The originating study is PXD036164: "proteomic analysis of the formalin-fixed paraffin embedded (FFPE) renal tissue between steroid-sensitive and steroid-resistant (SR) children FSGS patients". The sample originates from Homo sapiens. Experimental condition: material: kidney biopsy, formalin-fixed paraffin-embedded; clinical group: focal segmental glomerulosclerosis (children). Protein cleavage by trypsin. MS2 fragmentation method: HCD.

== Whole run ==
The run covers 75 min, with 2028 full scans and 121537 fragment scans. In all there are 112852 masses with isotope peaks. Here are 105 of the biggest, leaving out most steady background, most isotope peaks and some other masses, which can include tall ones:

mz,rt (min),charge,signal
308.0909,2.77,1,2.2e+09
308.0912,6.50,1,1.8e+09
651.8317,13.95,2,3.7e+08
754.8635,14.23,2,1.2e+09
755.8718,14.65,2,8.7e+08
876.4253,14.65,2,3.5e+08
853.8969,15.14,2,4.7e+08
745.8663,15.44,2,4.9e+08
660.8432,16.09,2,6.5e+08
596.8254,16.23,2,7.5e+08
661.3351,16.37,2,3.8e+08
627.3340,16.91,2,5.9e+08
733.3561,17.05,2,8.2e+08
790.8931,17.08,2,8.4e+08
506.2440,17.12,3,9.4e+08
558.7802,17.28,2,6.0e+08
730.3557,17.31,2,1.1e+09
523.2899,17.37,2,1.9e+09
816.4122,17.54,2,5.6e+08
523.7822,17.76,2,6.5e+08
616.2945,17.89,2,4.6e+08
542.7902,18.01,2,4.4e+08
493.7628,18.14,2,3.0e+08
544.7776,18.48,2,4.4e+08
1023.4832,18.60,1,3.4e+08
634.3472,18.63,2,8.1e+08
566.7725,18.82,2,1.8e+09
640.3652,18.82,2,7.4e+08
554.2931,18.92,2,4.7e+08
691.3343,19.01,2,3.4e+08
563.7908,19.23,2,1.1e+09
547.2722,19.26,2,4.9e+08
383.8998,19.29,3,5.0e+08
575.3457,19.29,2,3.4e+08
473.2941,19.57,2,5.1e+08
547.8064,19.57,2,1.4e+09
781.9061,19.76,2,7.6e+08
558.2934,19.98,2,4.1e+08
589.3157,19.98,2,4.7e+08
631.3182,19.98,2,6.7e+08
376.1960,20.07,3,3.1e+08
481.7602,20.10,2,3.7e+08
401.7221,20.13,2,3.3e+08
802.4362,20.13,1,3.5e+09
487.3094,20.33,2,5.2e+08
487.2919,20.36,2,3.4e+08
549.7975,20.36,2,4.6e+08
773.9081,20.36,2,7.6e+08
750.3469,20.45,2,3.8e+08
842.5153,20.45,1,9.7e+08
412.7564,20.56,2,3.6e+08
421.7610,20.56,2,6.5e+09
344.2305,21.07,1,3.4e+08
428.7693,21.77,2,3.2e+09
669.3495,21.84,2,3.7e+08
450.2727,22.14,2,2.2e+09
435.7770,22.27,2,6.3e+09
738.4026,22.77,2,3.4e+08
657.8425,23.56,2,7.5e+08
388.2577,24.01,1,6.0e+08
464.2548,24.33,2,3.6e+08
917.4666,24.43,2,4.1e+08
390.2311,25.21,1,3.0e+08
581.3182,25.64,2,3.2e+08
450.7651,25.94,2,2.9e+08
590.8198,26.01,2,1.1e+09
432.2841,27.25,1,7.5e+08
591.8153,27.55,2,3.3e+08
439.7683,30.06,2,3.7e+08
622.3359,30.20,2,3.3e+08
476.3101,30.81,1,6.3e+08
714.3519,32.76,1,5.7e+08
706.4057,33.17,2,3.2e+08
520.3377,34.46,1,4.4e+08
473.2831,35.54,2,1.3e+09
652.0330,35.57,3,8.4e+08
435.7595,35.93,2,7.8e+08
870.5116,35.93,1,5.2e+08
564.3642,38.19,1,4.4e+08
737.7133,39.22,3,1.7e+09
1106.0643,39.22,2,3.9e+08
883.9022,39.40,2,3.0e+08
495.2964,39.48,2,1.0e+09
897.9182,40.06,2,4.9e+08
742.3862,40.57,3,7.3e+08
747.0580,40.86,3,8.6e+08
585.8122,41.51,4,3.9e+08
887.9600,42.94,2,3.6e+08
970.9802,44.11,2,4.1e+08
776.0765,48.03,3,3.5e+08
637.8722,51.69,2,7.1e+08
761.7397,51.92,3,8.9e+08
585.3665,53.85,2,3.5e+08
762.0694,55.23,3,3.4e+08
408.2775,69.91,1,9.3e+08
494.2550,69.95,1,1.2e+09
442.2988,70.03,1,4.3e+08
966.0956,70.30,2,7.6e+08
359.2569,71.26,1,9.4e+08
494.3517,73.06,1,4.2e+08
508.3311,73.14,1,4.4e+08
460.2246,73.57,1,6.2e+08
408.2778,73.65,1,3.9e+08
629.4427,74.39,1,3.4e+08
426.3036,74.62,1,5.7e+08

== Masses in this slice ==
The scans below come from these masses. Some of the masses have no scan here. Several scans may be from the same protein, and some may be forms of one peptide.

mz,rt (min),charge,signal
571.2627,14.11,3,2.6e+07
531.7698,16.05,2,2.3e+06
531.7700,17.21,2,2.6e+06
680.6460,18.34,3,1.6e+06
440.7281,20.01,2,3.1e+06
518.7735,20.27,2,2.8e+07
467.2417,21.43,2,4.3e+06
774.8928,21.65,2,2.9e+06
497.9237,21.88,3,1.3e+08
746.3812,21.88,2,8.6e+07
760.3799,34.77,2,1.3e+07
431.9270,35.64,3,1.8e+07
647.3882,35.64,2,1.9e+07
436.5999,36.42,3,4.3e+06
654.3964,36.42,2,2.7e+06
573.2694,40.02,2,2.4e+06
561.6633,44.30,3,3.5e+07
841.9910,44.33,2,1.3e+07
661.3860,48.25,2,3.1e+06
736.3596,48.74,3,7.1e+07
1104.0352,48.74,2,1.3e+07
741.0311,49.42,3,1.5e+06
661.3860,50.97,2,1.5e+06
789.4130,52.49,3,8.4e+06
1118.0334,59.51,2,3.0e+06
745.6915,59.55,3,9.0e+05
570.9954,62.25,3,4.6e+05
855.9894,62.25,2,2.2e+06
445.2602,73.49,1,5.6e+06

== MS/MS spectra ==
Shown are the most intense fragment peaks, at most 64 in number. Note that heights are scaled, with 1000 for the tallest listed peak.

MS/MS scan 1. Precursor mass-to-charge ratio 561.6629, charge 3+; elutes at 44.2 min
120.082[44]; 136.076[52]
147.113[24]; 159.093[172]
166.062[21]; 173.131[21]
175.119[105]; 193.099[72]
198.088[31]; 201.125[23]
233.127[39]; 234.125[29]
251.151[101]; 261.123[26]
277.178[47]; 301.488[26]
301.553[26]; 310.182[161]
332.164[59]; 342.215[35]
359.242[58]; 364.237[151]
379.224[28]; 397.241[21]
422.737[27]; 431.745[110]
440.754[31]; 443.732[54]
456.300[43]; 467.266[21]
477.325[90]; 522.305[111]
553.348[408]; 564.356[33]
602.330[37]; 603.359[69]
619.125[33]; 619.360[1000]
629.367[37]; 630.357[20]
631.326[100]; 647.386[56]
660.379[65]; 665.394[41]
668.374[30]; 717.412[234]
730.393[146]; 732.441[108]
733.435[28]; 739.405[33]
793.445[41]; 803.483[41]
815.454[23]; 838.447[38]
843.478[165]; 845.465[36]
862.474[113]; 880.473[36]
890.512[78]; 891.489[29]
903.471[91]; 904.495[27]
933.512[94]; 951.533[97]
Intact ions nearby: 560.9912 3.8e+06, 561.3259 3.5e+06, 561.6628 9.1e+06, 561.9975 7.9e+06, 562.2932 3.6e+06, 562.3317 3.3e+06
Suggested sequence: IHLISTQSAIPYALR (prob. 0.99)
Source protein: Fibrinogen gamma chain (FGG, P02679)
Fragment ions: 136.076: imm(Y); 173.131: int(IS-CO); 175.119: y1; 201.125: int(IS); 233.127: int(PY-CO); 251.151: b2; 261.123: int(PY); 310.182: y5++; 332.164: int(PYA); 342.215: y3-NH3; 359.242: y3; 364.237: b3; 431.745: b8-H2O++; 440.754: b8++; 467.266: b9-H2O++; 477.325: b4; 522.305: y4; 564.356: b5; 602.330: y5-NH3; 619.360: y5; 647.386: b6-H2O; 660.379: y12++; 665.394: b6; 732.441: y6; 793.445: b7; 803.483: y7; 862.474: b8-H2O; 890.512: y8; 933.512: b9-H2O; 951.533: b9

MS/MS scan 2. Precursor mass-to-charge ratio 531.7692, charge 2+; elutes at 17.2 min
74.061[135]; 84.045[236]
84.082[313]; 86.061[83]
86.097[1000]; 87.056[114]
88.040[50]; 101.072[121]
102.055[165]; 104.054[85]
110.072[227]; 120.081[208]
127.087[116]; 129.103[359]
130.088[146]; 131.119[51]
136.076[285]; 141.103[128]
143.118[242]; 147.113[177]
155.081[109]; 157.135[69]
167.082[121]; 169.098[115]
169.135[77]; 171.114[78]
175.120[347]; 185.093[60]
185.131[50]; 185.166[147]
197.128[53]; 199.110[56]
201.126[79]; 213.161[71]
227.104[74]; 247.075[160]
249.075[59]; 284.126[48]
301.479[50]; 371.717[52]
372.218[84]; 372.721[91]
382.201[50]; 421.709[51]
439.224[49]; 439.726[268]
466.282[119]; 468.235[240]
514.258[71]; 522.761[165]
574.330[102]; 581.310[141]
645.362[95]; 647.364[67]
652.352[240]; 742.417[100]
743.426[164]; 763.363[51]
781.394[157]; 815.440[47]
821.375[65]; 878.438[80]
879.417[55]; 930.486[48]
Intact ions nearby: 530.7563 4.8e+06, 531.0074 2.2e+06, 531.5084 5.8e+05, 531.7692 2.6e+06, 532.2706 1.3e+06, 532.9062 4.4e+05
Suggested sequence: [Formyl]-VGPEADKYR (prob. 0.85)
Source protein: Fibrinogen gamma chain (FGG, P02679)
Fragment ions: 84.045: imm(E-H2O); 84.082: imm(K-NH3); 88.040: imm(D); 102.055: imm(E); 136.076: imm(Y); 167.082: b2-H2O; 175.120: y1; 185.093: b2; 284.126: int(GPE); 382.201: y6-H2O++; 439.726: y7++; 466.282: y3; 468.235: y8++; 522.761: precursor-H2O++; 581.310: y4; 652.352: y5; 763.363: y6-H2O; 781.394: y6; 878.438: y7

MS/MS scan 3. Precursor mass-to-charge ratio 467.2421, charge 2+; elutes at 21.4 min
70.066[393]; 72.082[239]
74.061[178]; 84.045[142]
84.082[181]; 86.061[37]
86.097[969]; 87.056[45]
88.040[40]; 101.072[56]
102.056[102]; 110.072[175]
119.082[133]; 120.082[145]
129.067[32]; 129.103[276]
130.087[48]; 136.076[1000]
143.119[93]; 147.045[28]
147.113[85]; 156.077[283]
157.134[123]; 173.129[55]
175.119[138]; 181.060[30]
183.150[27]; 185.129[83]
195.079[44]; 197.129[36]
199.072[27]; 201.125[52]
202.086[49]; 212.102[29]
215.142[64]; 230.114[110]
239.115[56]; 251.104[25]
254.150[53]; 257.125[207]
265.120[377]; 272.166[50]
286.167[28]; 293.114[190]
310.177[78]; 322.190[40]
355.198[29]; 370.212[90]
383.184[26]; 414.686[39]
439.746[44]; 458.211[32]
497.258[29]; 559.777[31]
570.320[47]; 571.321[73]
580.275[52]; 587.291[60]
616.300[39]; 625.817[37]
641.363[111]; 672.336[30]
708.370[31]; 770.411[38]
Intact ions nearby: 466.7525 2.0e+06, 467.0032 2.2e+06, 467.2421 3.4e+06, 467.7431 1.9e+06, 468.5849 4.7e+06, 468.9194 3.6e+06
Suggested sequence: YEASILTH (prob. 0.99)
Source protein: Fibrinogen gamma chain (FGG, P02679)
Fragment ions: 74.061: imm(T); 84.045: imm(E-H2O); 86.097: imm(L/I); 102.056: imm(E); 110.072: imm(H); 136.076: imm(Y); 156.077: y1; 173.129: int(SI-CO); 201.125: int(SI); 239.115: y2-H2O; 257.125: y2; 265.120: a2; 293.114: b2; 370.212: y3; 570.320: y5; 641.363: y6; 770.411: y7

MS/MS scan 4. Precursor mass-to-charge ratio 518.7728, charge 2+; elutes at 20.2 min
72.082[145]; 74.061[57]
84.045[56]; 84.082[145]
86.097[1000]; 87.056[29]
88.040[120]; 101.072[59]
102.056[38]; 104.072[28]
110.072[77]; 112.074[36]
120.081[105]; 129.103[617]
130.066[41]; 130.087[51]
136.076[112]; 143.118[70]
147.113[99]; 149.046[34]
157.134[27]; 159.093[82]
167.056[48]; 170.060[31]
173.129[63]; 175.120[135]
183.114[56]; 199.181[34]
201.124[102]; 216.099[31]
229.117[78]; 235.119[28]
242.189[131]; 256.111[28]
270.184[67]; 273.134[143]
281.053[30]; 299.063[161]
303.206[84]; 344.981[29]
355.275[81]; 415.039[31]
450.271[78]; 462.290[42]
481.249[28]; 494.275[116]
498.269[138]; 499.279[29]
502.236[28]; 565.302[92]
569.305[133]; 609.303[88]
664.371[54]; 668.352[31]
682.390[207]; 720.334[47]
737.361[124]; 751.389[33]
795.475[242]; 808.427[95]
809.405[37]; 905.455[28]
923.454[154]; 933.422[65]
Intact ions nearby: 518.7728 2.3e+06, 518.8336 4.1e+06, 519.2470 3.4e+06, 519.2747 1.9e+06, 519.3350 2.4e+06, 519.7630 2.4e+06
Suggested sequence: LDGSVDFK[Formyl]K (prob. 0.90)
Source protein: Fibrinogen gamma chain (FGG, P02679)
Fragment ions: 72.082: imm(V); 84.082: imm(K-NH3); 86.097: imm(L/I); 88.040: imm(D); 120.081: imm(F); 129.103: y1-H2O; 130.087: y1-NH3; 147.113: y1; 201.124: a2; 229.117: b2; 303.206: y2; 450.271: y3; 565.302: y4; 664.371: y5; 808.427: y7; 905.455: y8-H2O; 923.454: y8

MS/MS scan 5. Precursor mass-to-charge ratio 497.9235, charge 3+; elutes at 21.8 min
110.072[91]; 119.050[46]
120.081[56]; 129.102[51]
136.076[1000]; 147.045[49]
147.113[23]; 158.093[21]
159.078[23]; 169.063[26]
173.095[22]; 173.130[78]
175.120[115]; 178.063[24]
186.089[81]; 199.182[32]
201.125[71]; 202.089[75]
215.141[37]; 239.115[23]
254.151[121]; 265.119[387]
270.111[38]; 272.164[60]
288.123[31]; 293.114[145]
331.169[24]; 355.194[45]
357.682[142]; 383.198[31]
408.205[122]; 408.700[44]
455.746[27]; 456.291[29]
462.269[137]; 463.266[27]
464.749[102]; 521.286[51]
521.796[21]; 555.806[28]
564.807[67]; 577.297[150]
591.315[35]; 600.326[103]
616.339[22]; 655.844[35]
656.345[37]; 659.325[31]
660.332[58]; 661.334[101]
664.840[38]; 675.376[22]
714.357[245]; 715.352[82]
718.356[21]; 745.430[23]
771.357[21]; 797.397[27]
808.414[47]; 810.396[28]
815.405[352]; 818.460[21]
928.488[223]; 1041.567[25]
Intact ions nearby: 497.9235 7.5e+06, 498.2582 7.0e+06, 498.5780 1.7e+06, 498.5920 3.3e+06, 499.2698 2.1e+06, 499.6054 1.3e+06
Relative to scan 3, this peptide measures about 558.28 Da heavier. Shared peaks include scan 3's b2. Shifted by that mass: scan 3's y1 to 714.357 (y6 here), y2 to 815.405 (y7 here), y3 to 928.488 (y8 here).
Suggested sequence: YEASILTHDSSIR (prob. 0.99)
Source protein: Fibrinogen gamma chain (FGG, P02679)
Fragment ions: 110.072: imm(H); 136.076: imm(Y); 158.093: y1-NH3; 159.078: int(AS); 173.130: int(SI-CO); 175.120: y1; 201.125: int(SI); 215.141: int(LT); 239.115: int(TH); 254.151: int(ASI-H2O); 265.119: a2; 272.164: int(ASI); 293.114: b2; 357.682: y6++; 408.205: y7++; 455.746: y8-H2O++; 462.269: y4; 464.749: y8++; 521.286: y9++; 555.806: y10-H2O++; 564.807: y10++; 577.297: y5; 591.315: y11-H2O++; 600.326: y11++; 655.844: y12-H2O++; 656.345: y12-H2O++ 13C; 659.325: b12++; 664.840: y12++; 714.357: y6; 797.397: y7-H2O; 815.405: y7; 928.488: y8; 1041.567: y9

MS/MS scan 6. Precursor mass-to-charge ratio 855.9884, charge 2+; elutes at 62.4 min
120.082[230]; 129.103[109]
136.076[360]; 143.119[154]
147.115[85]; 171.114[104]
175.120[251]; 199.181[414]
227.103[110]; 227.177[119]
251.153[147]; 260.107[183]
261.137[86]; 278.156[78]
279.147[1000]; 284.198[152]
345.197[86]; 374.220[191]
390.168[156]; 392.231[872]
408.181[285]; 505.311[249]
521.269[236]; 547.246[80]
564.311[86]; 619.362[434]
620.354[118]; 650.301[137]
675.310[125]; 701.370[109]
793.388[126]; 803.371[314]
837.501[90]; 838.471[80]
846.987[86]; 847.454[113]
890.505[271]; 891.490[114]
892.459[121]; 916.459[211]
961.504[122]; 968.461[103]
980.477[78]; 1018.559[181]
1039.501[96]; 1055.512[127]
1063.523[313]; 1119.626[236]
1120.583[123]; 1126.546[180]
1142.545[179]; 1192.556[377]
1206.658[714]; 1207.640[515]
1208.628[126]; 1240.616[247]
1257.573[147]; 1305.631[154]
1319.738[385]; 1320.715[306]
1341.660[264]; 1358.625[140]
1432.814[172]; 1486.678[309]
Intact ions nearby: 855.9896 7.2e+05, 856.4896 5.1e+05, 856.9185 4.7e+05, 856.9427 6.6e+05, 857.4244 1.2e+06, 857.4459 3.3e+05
Relative to scan 1, this peptide measures about 28.00 Da heavier. Shared peaks include that scan's y1, y5 and y8. Moved by the same mass: that scan's b2 to 279.147, b3 to 392.231, b4 to 505.311.
Suggested sequence: [Formyl]-IHLISTQSAIPYALR (prob. 0.75)
Source protein: Fibrinogen gamma chain (FGG, P02679), if the peptide is right
Fragment ions: 136.076: imm(Y); 175.120: y1; 199.181: int(LI-CO); 227.177: int(LI); 251.153: a2; 261.137: b2-H2O; 279.147: b2; 374.220: b3-H2O; 392.231: b3; 505.311: b4; 619.362: y5; 846.987: precursor-H2O++; 847.454: precursor-NH3++; 890.505: y8; 961.504: b9-H2O; 1018.559: y9; 1119.626: y10; 1206.658: y11; 1319.738: y12; 1432.814: y13

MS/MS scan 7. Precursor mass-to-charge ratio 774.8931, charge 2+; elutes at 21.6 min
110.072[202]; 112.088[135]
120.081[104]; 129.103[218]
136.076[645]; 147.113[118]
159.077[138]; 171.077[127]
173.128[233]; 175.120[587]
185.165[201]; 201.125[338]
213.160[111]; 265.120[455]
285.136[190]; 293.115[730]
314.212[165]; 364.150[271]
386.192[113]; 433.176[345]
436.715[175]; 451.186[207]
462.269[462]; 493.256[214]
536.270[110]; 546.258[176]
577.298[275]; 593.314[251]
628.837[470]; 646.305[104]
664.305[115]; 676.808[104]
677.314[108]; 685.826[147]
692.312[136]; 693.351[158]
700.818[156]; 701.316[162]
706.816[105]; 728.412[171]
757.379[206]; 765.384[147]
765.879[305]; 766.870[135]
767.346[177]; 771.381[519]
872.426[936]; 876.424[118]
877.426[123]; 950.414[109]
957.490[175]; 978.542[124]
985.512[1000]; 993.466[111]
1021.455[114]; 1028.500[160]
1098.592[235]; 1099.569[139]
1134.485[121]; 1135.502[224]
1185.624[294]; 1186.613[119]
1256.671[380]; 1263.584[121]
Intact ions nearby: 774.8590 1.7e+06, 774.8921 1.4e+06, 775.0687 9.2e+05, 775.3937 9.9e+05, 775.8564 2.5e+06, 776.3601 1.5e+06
Compared with scan 5, the neutral mass is about 57.02 Da heavier. Shared peaks include scan 5's b2, y1, y4 and y5. Moved by the same mass, divided by the ion's charge: scan 5's y6 to 771.381, y6++ to 386.192, y7 to 872.426, y7++ to 436.715, y8 to 985.512.
Suggested sequence: YEASILTH[Carbamidomethyl]DSSIR (prob. 0.75)
Source protein: Fibrinogen gamma chain (FGG, P02679), if the peptide is right
Fragment ions: 110.072: imm(H); 112.088: imm(R-NH3); 136.076: imm(Y); 159.077: int(AS); 173.128: int(SI-CO); 175.120: y1; 201.125: int(SI); 265.120: a2; 293.115: b2; 364.150: b3; 386.192: y6++; 433.176: b4-H2O; 436.715: y7++; 451.186: b4; 462.269: y4; 493.256: y8++; 546.258: b5-H2O; 577.298: y5; 593.314: y10++; 628.837: y11++; 693.351: y12++; 765.879: precursor-H2O++; 771.381: y6; 872.426: y7; 985.512: y8; 1098.592: y9; 1185.624: y10; 1256.671: y11

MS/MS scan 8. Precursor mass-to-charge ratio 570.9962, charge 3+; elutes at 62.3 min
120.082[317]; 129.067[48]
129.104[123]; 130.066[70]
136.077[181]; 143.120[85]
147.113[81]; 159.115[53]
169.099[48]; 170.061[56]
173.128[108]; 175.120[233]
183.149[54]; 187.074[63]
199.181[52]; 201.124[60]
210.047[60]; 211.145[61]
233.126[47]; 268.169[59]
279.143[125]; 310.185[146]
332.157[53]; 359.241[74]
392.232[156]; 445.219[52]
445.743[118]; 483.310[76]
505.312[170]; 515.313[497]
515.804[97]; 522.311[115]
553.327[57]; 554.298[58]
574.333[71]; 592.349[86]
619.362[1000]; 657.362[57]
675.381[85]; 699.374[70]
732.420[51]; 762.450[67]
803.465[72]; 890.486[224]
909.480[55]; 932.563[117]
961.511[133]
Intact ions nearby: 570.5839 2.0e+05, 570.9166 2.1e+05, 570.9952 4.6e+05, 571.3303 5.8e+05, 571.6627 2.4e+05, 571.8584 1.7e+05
Against scan 1, this peptide measures about 28.00 Da heavier. Shared peaks include scan 1's y1, y3, y4, y5, y5++ and y7. Moved by the same mass: scan 1's b2 to 279.143, b3 to 392.232, b4 to 505.312, b5 to 592.349.
Suggested sequence: [Formyl]-IHLISTQSAIPYALR (prob. 0.85)
Source protein: Fibrinogen gamma chain (FGG, P02679)
Fragment ions: 136.077: imm(Y); 173.128: int(IS-CO); 175.120: y1; 183.149: int(IP-CO); 201.124: int(IS); 211.145: int(IP); 279.143: b2; 310.185: y5++; 359.241: y3; 392.232: b3; 445.743: b8-H2O++; 505.312: b4; 522.311: y4; 574.333: b5-H2O; 592.349: b5; 619.362: y5; 675.381: b6-H2O; 803.465: y7; 890.486: b8-H2O; 961.511: b9-H2O

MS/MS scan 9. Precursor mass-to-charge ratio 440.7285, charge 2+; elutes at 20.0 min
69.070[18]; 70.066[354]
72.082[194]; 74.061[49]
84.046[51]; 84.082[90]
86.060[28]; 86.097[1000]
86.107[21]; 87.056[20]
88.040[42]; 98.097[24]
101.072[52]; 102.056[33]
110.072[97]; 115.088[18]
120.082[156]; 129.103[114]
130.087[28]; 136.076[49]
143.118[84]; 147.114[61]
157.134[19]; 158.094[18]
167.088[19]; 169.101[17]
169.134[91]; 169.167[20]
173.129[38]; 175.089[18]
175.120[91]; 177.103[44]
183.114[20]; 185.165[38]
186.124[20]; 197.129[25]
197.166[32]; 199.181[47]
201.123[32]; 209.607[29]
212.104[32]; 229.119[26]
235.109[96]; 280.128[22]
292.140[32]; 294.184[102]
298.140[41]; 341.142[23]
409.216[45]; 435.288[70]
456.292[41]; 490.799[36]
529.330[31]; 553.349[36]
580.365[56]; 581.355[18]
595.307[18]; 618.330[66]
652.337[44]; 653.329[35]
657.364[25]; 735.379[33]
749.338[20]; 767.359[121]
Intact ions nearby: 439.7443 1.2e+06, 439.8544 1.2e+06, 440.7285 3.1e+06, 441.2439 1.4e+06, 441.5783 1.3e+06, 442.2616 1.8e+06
Against scan 4, this peptide measures about 156.09 Da lighter. The peaks in common include scan 4's b2 and y1. Shifted by that mass: that scan's y3 to 294.184 (y2 here), y4 to 409.216 (y3 here), y7 to 652.337 (y6 here), y8 to 767.359 (y7 here).
Suggested sequence: LDGSVDFK (prob. 0.99)
Source protein: Fibrinogen gamma chain (FGG, P02679)
Fragment ions: 72.082: imm(V); 84.082: imm(K-NH3); 86.097: imm(L/I); 88.040: imm(D); 120.082: imm(F); 129.103: y1-H2O; 130.087: y1-NH3; 147.114: y1; 201.123: a2; 229.119: b2; 294.184: y2; 409.216: y3; 595.307: y5; 652.337: y6; 749.338: y7-H2O; 767.359: y7

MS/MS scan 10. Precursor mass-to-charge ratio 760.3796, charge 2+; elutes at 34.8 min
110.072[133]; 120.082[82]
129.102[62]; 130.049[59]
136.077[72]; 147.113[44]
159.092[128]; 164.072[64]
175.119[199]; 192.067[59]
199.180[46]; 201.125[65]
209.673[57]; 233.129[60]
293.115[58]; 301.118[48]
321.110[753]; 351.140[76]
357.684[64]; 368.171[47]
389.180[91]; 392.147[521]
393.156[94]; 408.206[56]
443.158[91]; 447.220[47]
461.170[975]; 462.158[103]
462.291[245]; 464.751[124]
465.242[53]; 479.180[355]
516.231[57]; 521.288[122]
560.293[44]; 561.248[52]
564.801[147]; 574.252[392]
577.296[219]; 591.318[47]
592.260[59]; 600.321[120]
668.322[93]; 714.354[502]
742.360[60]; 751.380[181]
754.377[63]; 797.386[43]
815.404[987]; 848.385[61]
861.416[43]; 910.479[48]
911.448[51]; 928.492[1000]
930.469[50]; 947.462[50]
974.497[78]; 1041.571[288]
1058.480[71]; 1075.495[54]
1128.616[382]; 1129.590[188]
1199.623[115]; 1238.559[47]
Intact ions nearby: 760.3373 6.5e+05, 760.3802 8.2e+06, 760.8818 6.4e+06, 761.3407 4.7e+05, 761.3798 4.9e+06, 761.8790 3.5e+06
Compared with scan 5, this peptide measures about 28.00 Da heavier. Shared peaks include scan 5's y7, y7++, y8, y8++, y9, y9++, y10++ and y11++. Moved by the same mass: scan 5's b2 to 321.110.
Suggested sequence: [Formyl]-YEASILTHDSSIR (prob. 0.90)
Source protein: Fibrinogen gamma chain (FGG, P02679)
Fragment ions: 110.072: imm(H); 136.077: imm(Y); 164.072: a1; 175.119: y1; 192.067: b1; 201.125: int(SI); 293.115: a2; 321.110: b2; 357.684: y6++; 392.147: b3; 408.206: y7++; 461.170: b4-H2O; 464.751: y8++; 479.180: b4; 521.288: y9++; 564.801: y10++; 574.252: b5-H2O; 577.296: y5; 591.318: y11-H2O++; 592.260: b5; 600.321: y11++; 714.354: y6; 751.380: precursor-H2O++; 797.386: y7-H2O; 815.404: y7; 910.479: y8-H2O; 911.448: y8-NH3; 928.492: y8; 1041.571: y9; 1058.480: b9; 1128.616: y10; 1199.623: y11

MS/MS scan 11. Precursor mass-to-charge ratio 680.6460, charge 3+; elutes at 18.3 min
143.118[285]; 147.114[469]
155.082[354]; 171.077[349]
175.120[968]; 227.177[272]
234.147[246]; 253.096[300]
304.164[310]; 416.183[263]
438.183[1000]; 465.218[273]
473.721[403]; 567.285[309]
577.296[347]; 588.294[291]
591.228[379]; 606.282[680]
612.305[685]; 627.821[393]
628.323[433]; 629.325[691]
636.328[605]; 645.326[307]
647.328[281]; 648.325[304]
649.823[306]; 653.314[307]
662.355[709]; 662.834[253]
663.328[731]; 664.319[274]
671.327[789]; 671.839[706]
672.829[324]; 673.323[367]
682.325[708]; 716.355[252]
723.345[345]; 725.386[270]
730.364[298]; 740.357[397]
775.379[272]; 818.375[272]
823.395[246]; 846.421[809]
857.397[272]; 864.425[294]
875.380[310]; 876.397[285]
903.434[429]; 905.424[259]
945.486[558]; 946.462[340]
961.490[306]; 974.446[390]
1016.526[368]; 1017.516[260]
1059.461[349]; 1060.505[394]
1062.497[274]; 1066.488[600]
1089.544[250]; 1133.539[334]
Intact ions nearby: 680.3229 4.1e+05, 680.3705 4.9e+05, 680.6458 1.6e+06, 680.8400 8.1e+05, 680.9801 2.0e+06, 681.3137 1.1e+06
Suggested sequence: not identified

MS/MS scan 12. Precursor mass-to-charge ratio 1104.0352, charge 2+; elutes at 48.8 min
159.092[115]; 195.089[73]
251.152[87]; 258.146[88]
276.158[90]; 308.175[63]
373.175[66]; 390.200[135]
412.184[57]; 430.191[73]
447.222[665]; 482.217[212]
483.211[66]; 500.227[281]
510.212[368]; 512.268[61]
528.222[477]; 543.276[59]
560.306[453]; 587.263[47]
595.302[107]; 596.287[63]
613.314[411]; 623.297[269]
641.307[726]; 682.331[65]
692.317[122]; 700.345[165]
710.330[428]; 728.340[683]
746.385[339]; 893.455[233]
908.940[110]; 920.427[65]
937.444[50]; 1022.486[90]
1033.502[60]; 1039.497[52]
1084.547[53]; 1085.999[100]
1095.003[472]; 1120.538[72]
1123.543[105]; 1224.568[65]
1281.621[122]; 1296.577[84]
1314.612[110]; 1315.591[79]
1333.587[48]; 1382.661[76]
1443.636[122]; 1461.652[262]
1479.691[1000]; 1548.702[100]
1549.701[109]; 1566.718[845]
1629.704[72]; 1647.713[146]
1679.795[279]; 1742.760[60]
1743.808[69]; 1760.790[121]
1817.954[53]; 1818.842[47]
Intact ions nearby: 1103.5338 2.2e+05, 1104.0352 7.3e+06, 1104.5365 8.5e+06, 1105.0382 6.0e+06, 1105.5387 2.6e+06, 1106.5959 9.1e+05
Suggested sequence: EGFGHLSPTGTTEFWLGNEK (prob. 0.99)
Source protein: Fibrinogen gamma chain (FGG, P02679)
Fragment ions: 159.092: imm(W); 195.089: int(GH); 251.152: int(HL); 258.146: y2-H2O; 276.158: y2; 308.175: int(GHL); 373.175: y3-NH3; 390.200: y3; 430.191: y4-NH3; 447.222: y4; 500.227: a5; 510.212: b5-H2O; 528.222: b5; 543.276: y5-NH3; 560.306: y5; 613.314: a6; 623.297: b6-H2O; 641.307: b6; 700.345: a7; 710.330: b7-H2O; 728.340: b7; 746.385: y6; 893.455: y7; 908.940: y16++; 937.444: y17++; 1022.486: y8; 1039.497: y19++; 1095.003: precursor-H2O++; 1123.543: y9; 1224.568: y10; 1281.621: y11; 1296.577: b13-H2O; 1314.612: b13; 1382.661: y12; 1443.636: b14-H2O; 1461.652: b14; 1479.691: y13; 1549.701: y14-NH3; 1566.718: y14; 1629.704: b15-H2O; 1647.713: b15; 1679.795: y15

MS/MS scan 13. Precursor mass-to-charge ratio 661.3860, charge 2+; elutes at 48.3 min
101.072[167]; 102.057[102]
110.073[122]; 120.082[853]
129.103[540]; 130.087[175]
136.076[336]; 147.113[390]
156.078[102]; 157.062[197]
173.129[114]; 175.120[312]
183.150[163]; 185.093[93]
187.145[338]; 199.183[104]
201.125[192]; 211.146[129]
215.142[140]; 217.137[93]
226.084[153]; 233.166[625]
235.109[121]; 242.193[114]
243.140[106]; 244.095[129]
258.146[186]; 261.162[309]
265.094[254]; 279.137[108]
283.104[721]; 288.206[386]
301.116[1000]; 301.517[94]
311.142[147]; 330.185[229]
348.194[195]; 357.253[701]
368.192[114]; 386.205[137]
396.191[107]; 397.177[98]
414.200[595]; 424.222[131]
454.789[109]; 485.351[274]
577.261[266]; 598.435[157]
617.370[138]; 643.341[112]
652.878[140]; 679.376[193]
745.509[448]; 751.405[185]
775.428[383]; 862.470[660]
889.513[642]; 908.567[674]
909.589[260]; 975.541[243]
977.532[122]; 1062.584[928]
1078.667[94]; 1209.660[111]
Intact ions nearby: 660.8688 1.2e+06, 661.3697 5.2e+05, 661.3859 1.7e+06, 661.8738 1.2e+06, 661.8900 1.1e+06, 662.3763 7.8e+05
Suggested sequence: [Formyl]-QSGLYFIKPLK (prob. 0.90)
Source protein: Fibrinogen gamma chain (FGG, P02679)
Fragment ions: 101.072: imm(Q); 120.082: imm(F); 129.103: y1-H2O; 130.087: y1-NH3; 136.076: imm(Y); 147.113: y1; 157.062: b1; 183.150: int(PL-CO); 211.146: int(PL); 226.084: b2-H2O; 233.166: int(FI-CO); 244.095: b2; 258.146: int(SGL); 261.162: int(FI); 283.104: b3-H2O; 301.116: b3; 311.142: int(YF); 357.253: y3; 386.205: a4; 396.191: b4-H2O; 397.177: b4-NH3; 414.200: b4; 454.789: y7++; 485.351: y4; 577.261: b5; 598.435: y5; 652.878: precursor-NH3++; 745.509: y6; 908.567: y7; 1062.584: b9; 1078.667: y9

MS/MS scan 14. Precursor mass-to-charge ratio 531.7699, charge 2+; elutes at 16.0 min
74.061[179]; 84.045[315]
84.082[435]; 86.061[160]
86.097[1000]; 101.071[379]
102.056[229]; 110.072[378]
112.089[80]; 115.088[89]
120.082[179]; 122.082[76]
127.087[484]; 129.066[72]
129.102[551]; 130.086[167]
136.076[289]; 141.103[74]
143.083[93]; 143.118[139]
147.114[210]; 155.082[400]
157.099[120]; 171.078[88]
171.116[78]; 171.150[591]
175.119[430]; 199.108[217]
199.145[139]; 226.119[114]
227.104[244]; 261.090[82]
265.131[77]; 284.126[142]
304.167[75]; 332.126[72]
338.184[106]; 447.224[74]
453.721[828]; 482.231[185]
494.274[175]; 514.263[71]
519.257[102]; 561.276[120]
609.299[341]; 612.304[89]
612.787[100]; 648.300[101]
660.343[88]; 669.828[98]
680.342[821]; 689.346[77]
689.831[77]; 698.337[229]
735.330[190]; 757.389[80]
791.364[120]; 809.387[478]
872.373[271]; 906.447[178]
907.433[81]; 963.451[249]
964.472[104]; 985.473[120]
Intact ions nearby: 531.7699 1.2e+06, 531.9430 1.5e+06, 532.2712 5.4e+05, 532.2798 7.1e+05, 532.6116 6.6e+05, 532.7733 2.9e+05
Suggested sequence: VGPEADK[Formyl]YR (prob. 0.90)
Source protein: Fibrinogen gamma chain (FGG, P02679)
Fragment ions: 84.045: imm(E-H2O); 102.056: imm(E); 129.102: a2; 136.076: imm(Y); 157.099: b2; 175.119: y1; 284.126: int(GPE); 338.184: y2; 453.721: y7++; 482.231: y8++; 494.274: y3; 609.299: y4; 680.342: y5; 791.364: y6-H2O; 809.387: y6; 906.447: y7; 963.451: y8

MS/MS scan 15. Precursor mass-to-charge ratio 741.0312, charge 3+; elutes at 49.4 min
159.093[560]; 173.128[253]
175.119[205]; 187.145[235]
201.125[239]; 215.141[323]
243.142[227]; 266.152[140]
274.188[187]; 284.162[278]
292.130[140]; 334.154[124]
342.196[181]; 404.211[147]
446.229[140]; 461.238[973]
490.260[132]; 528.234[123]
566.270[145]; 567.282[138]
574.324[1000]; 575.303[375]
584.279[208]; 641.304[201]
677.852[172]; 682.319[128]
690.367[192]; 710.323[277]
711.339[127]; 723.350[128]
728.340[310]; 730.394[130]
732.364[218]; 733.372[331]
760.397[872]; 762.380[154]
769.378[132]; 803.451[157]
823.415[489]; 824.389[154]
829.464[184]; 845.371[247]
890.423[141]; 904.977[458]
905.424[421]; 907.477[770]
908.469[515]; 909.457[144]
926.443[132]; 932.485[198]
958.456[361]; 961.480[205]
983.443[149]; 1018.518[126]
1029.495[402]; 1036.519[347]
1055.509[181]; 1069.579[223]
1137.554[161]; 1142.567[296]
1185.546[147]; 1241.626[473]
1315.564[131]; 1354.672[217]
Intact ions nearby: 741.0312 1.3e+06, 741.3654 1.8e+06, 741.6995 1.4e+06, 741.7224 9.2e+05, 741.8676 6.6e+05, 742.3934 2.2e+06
Against scan 12, the neutral mass is about 14.02 Da heavier. The peaks in common include that scan's b6 and b7. Moved by the same mass: that scan's y3 to 404.211, y4 to 461.238, y5 to 574.324, y6 to 760.397, y7 to 907.477.
Suggested sequence: EGFGHLSPTGTTEFWLGNE[Methyl]K (prob. 0.65); alternatively EGFGHLSPTGTTEFWLGNEK[Methyl] (prob. 0.20)
Source protein: Fibrinogen gamma chain (FGG, P02679)
Fragment ions (top candidate): 159.093: imm(W); 404.211: y3; 461.238: y4; 574.324: y5; 584.279: b12-H2O++; 641.304: b6; 710.323: b7-H2O; 728.340: b7; 760.397: y6; 824.389: b15++; 890.423: y7-NH3; 907.477: y7; 926.443: b9; 983.443: b10; 1018.518: y8-H2O; 1036.519: y8; 1137.554: y9; 1185.546: b12

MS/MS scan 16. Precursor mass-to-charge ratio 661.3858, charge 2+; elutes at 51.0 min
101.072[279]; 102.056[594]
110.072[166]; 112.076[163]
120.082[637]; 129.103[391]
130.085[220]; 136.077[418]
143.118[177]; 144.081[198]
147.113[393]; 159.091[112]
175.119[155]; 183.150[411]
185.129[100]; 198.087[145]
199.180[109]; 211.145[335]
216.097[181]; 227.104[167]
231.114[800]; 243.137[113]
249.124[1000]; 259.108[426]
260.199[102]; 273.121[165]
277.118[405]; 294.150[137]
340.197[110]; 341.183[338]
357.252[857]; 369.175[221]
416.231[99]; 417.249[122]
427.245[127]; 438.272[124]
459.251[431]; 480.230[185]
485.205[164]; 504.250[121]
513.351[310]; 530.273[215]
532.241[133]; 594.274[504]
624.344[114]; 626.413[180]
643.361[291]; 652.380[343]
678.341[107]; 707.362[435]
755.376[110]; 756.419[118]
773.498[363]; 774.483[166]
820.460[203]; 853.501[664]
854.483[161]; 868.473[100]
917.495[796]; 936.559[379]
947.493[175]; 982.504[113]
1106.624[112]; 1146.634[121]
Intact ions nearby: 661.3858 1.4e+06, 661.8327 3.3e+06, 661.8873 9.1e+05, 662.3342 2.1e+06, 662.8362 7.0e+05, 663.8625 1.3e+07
Suggested sequence: QSGLYFIK[Formyl]PLK (prob. 0.90)
Source protein: Fibrinogen gamma chain (FGG, P02679)
Fragment ions: 101.072: a1; 120.082: imm(F); 129.103: y1-H2O; 130.085: y1-NH3; 136.077: imm(Y); 147.113: y1; 198.087: b2-H2O; 216.097: b2; 260.199: y2; 273.121: b3; 357.252: y3; 369.175: b4-NH3; 417.249: int(FIK[Formyl]); 532.241: b5-NH3; 652.380: precursor-H2O++; 773.498: y6; 936.559: y7; 947.493: b8-H2O

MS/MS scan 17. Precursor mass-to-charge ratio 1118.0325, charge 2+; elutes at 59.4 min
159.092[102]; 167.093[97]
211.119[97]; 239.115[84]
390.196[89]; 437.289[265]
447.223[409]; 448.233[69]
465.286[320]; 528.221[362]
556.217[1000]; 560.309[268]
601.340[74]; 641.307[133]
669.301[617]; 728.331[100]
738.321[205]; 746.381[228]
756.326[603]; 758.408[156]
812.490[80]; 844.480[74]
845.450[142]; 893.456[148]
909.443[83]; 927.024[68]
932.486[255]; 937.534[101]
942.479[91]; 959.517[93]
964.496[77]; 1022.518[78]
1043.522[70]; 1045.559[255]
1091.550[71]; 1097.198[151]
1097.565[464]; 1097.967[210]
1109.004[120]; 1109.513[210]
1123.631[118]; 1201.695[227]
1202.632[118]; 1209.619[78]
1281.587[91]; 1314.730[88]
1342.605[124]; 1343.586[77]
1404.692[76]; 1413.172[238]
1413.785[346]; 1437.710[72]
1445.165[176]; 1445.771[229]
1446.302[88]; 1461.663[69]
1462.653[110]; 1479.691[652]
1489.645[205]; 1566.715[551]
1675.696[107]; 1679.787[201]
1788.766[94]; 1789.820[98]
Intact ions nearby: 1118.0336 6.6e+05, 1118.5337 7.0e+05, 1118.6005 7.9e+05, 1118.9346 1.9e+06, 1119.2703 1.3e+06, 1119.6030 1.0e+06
Suggested sequence: [Formyl]-EGFGHLSPTGTTEFWLGNEK (prob. 0.35)
Source protein: Fibrinogen gamma chain (FGG, P02679), if the peptide is right
Fragment ions: 159.092: imm(W); 390.196: y3; 447.223: y4; 528.221: a5; 556.217: b5; 560.309: y5; 641.307: y11++; 669.301: b6; 728.331: a7; 738.321: b7-H2O; 746.381: y6; 756.326: b7; 893.456: y7; 1109.004: precursor-H2O++; 1109.513: precursor-NH3++; 1281.587: y11; 1342.605: b13; 1461.663: a14; 1479.691: y13; 1489.645: b14; 1566.715: y14

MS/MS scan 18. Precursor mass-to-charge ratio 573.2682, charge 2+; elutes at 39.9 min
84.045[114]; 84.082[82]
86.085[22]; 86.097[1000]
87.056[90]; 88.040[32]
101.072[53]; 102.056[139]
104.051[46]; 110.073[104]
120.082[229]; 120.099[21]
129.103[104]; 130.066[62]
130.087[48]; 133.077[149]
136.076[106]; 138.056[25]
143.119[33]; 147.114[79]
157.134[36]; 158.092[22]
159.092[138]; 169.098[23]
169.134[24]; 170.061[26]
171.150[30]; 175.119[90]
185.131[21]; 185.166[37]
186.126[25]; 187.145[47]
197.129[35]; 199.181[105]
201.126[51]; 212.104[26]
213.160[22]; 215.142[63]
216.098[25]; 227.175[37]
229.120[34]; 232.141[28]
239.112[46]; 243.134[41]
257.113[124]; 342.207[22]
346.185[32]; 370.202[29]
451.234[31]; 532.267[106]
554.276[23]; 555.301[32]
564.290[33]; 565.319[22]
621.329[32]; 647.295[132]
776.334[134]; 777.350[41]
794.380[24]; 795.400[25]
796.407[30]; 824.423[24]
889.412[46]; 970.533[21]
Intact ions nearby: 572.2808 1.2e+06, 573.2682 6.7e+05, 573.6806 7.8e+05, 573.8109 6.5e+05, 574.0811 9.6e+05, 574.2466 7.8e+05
Suggested sequence: [Formyl]-VELEDWNGR (prob. 0.85)
Source protein: Fibrinogen gamma chain (FGG, P02679)
Fragment ions: 84.045: imm(E-H2O); 86.097: imm(L/I); 87.056: imm(N); 88.040: imm(D); 102.056: imm(E); 158.092: y1-NH3; 159.092: imm(W); 175.119: y1; 215.142: int(EL-CO); 229.120: a2; 232.141: y2; 243.134: int(EL); 257.113: b2; 342.207: a3; 346.185: y3; 370.202: b3; 532.267: y4; 647.295: y5; 776.334: y6; 889.412: y7

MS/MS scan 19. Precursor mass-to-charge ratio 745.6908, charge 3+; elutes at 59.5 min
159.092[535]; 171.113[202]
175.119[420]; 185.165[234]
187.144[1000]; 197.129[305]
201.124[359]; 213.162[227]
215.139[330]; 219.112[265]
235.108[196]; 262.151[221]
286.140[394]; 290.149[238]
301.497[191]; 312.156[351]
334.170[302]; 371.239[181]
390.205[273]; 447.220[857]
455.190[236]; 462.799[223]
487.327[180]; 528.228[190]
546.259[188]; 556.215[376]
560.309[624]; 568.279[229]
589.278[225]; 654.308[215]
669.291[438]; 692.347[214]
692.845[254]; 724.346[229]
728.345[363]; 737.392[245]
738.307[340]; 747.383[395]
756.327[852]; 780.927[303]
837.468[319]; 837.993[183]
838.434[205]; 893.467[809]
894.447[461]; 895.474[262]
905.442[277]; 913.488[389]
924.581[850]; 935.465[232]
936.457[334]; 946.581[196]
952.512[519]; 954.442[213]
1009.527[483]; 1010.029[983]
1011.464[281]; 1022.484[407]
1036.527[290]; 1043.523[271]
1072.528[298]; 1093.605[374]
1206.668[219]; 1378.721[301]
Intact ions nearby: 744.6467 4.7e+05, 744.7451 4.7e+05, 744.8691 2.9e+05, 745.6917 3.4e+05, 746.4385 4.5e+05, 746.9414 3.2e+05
Against scan 12, the neutral mass is about 27.99 Da heavier. The peaks in common include that scan's y3, y4, y5, y7 and y8. Shifted by that mass: that scan's b5 to 556.215, b6 to 669.291, b7 to 756.327.
Suggested sequence: [Formyl]-EGFGHLSPTGTTEFWLGNEK (prob. 0.75)
Source protein: Fibrinogen gamma chain (FGG, P02679), if the peptide is right
Fragment ions: 159.092: imm(W); 286.140: int(SPT); 390.205: y3; 447.220: y4; 556.215: b5; 560.309: y5; 669.291: b6; 728.345: a7; 738.307: b7-H2O; 756.327: b7; 893.467: y7; 954.442: b9; 1011.464: b10; 1022.484: y8

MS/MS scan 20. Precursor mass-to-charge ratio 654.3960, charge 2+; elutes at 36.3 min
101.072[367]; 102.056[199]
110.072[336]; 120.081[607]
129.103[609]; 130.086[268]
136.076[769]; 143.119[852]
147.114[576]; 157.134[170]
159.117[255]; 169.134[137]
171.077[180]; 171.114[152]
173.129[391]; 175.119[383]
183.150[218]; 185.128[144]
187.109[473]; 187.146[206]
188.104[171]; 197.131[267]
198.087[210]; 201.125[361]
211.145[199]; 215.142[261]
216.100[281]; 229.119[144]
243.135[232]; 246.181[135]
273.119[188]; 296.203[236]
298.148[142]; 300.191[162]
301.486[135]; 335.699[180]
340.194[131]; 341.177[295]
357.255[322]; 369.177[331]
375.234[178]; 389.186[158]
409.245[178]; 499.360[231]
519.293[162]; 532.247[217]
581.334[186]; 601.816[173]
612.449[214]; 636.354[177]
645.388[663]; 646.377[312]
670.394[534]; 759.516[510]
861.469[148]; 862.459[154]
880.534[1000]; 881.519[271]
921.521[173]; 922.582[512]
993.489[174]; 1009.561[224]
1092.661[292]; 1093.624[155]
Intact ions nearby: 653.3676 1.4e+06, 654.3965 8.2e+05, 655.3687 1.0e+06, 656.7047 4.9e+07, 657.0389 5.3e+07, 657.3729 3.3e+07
Relative to scan 16, the neutral mass is about 13.98 Da lighter. Recurring here: that scan's b2, b3, y1 and y3. Shifted by that mass: that scan's y6 to 759.516, y7 to 922.582.
Suggested sequence: QSGLYFIK[Methyl]PLK (prob. 0.90)
Source protein: Fibrinogen gamma chain (FGG, P02679)
Fragment ions: 101.072: a1; 120.081: imm(F); 129.103: y1-H2O; 130.086: y1-NH3; 136.076: imm(Y); 147.114: y1; 188.104: a2; 198.087: b2-H2O; 216.100: b2; 273.119: b3; 357.255: y3; 369.177: b4-NH3; 499.360: y4; 532.247: b5-NH3; 581.334: b10++; 612.449: y5; 645.388: precursor-H2O++; 759.516: y6; 922.582: y7; 1092.661: y9

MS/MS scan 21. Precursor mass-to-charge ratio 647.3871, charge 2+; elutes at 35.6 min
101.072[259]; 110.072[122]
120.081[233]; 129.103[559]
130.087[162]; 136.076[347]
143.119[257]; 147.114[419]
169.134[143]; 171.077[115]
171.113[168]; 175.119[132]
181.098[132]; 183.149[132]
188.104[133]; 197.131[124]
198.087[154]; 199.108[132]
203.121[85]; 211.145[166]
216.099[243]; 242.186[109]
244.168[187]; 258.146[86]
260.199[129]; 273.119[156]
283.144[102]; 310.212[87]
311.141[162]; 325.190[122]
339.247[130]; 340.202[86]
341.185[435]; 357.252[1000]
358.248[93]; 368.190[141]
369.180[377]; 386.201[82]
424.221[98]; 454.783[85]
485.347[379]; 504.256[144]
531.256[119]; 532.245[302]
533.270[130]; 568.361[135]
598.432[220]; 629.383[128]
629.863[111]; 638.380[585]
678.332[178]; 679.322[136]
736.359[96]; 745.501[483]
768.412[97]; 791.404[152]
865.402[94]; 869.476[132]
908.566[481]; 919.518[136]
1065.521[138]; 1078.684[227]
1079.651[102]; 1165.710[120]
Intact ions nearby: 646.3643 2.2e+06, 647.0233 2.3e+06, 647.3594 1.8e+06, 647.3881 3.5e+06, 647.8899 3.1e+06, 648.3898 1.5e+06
Relative to scan 20, this peptide measures about 14.02 Da lighter. Shared peaks include that scan's b2, b3, y1 and y3. Shifted by that mass: scan 20's y4 to 485.347, y5 to 598.432, y6 to 745.501, y7 to 908.566.
Suggested sequence: QSGLYFIKPLK (prob. 0.99)
Source protein: Fibrinogen gamma chain (FGG, P02679)
Fragment ions: 101.072: a1; 120.081: imm(F); 129.103: y1-H2O; 130.087: y1-NH3; 136.076: imm(Y); 143.119: int(GL-CO); 147.114: y1; 171.113: int(GL); 183.149: int(PL-CO); 188.104: a2; 198.087: b2-H2O; 211.145: int(PL); 216.099: b2; 242.186: y2-H2O; 258.146: int(SGL); 260.199: y2; 273.119: b3; 283.144: int(YF-CO); 311.141: int(YF); 357.252: y3; 369.180: b4-NH3; 386.201: b4; 454.783: y7++; 485.347: y4; 531.256: b5-H2O; 532.245: b5-NH3; 598.432: y5; 638.380: precursor-H2O++; 678.332: b6-H2O; 745.501: y6; 908.566: y7; 1165.710: y10

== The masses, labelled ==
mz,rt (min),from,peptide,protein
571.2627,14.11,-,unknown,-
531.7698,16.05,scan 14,VGPEADK[Formyl]YR,FGG
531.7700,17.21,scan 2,[Formyl]-VGPEADKYR,FGG
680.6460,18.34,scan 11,unknown,-
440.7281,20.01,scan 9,LDGSVDFK,FGG
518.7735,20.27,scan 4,LDGSVDFK[Formyl]K,FGG
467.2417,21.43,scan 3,YEASILTH,FGG
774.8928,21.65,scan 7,YEASILTH[Carbamidomethyl]DSSIR (uncertain),"FGG, if the peptide is right"
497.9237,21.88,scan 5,YEASILTHDSSIR,FGG
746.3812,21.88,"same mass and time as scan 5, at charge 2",YEASILTHDSSIR,FGG
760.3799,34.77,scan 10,[Formyl]-YEASILTHDSSIR,FGG
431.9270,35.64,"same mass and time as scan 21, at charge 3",QSGLYFIKPLK,FGG
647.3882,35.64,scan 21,QSGLYFIKPLK,FGG
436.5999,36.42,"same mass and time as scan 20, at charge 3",QSGLYFIK[Methyl]PLK,FGG
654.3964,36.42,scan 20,QSGLYFIK[Methyl]PLK,FGG
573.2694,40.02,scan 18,[Formyl]-VELEDWNGR,FGG
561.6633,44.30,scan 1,IHLISTQSAIPYALR,FGG
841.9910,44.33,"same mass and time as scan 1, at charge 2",IHLISTQSAIPYALR,FGG
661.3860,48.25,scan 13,[Formyl]-QSGLYFIKPLK,FGG
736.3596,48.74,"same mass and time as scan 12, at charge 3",EGFGHLSPTGTTEFWLGNEK,FGG
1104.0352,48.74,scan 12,EGFGHLSPTGTTEFWLGNEK,FGG
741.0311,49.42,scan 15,EGFGHLSPTGTTEFWLGNE[Methyl]K (site uncertain),FGG
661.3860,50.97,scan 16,QSGLYFIK[Formyl]PLK,FGG
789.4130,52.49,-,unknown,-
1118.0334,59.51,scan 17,[Formyl]-EGFGHLSPTGTTEFWLGNEK (only a guess),"FGG, if the peptide is right"
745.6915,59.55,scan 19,[Formyl]-EGFGHLSPTGTTEFWLGNEK (uncertain),"FGG, if the peptide is right"
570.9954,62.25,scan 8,[Formyl]-IHLISTQSAIPYALR,FGG
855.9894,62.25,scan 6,[Formyl]-IHLISTQSAIPYALR (uncertain),"FGG, if the peptide is right"
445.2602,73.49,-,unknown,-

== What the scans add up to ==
- Scans 1, 2, 3, 4, 5, 8, 9, 10, 12, 13, 14, 15, 16, 18, 20 and 21: 9 peptides of Fibrinogen gamma chain (FGG, P02679). These scans cover residues 122-134, 189-199, 224-232, 239-282 and 293-301 of its 453 residues. Scans 6, 7, 17 and 19 may belong here too.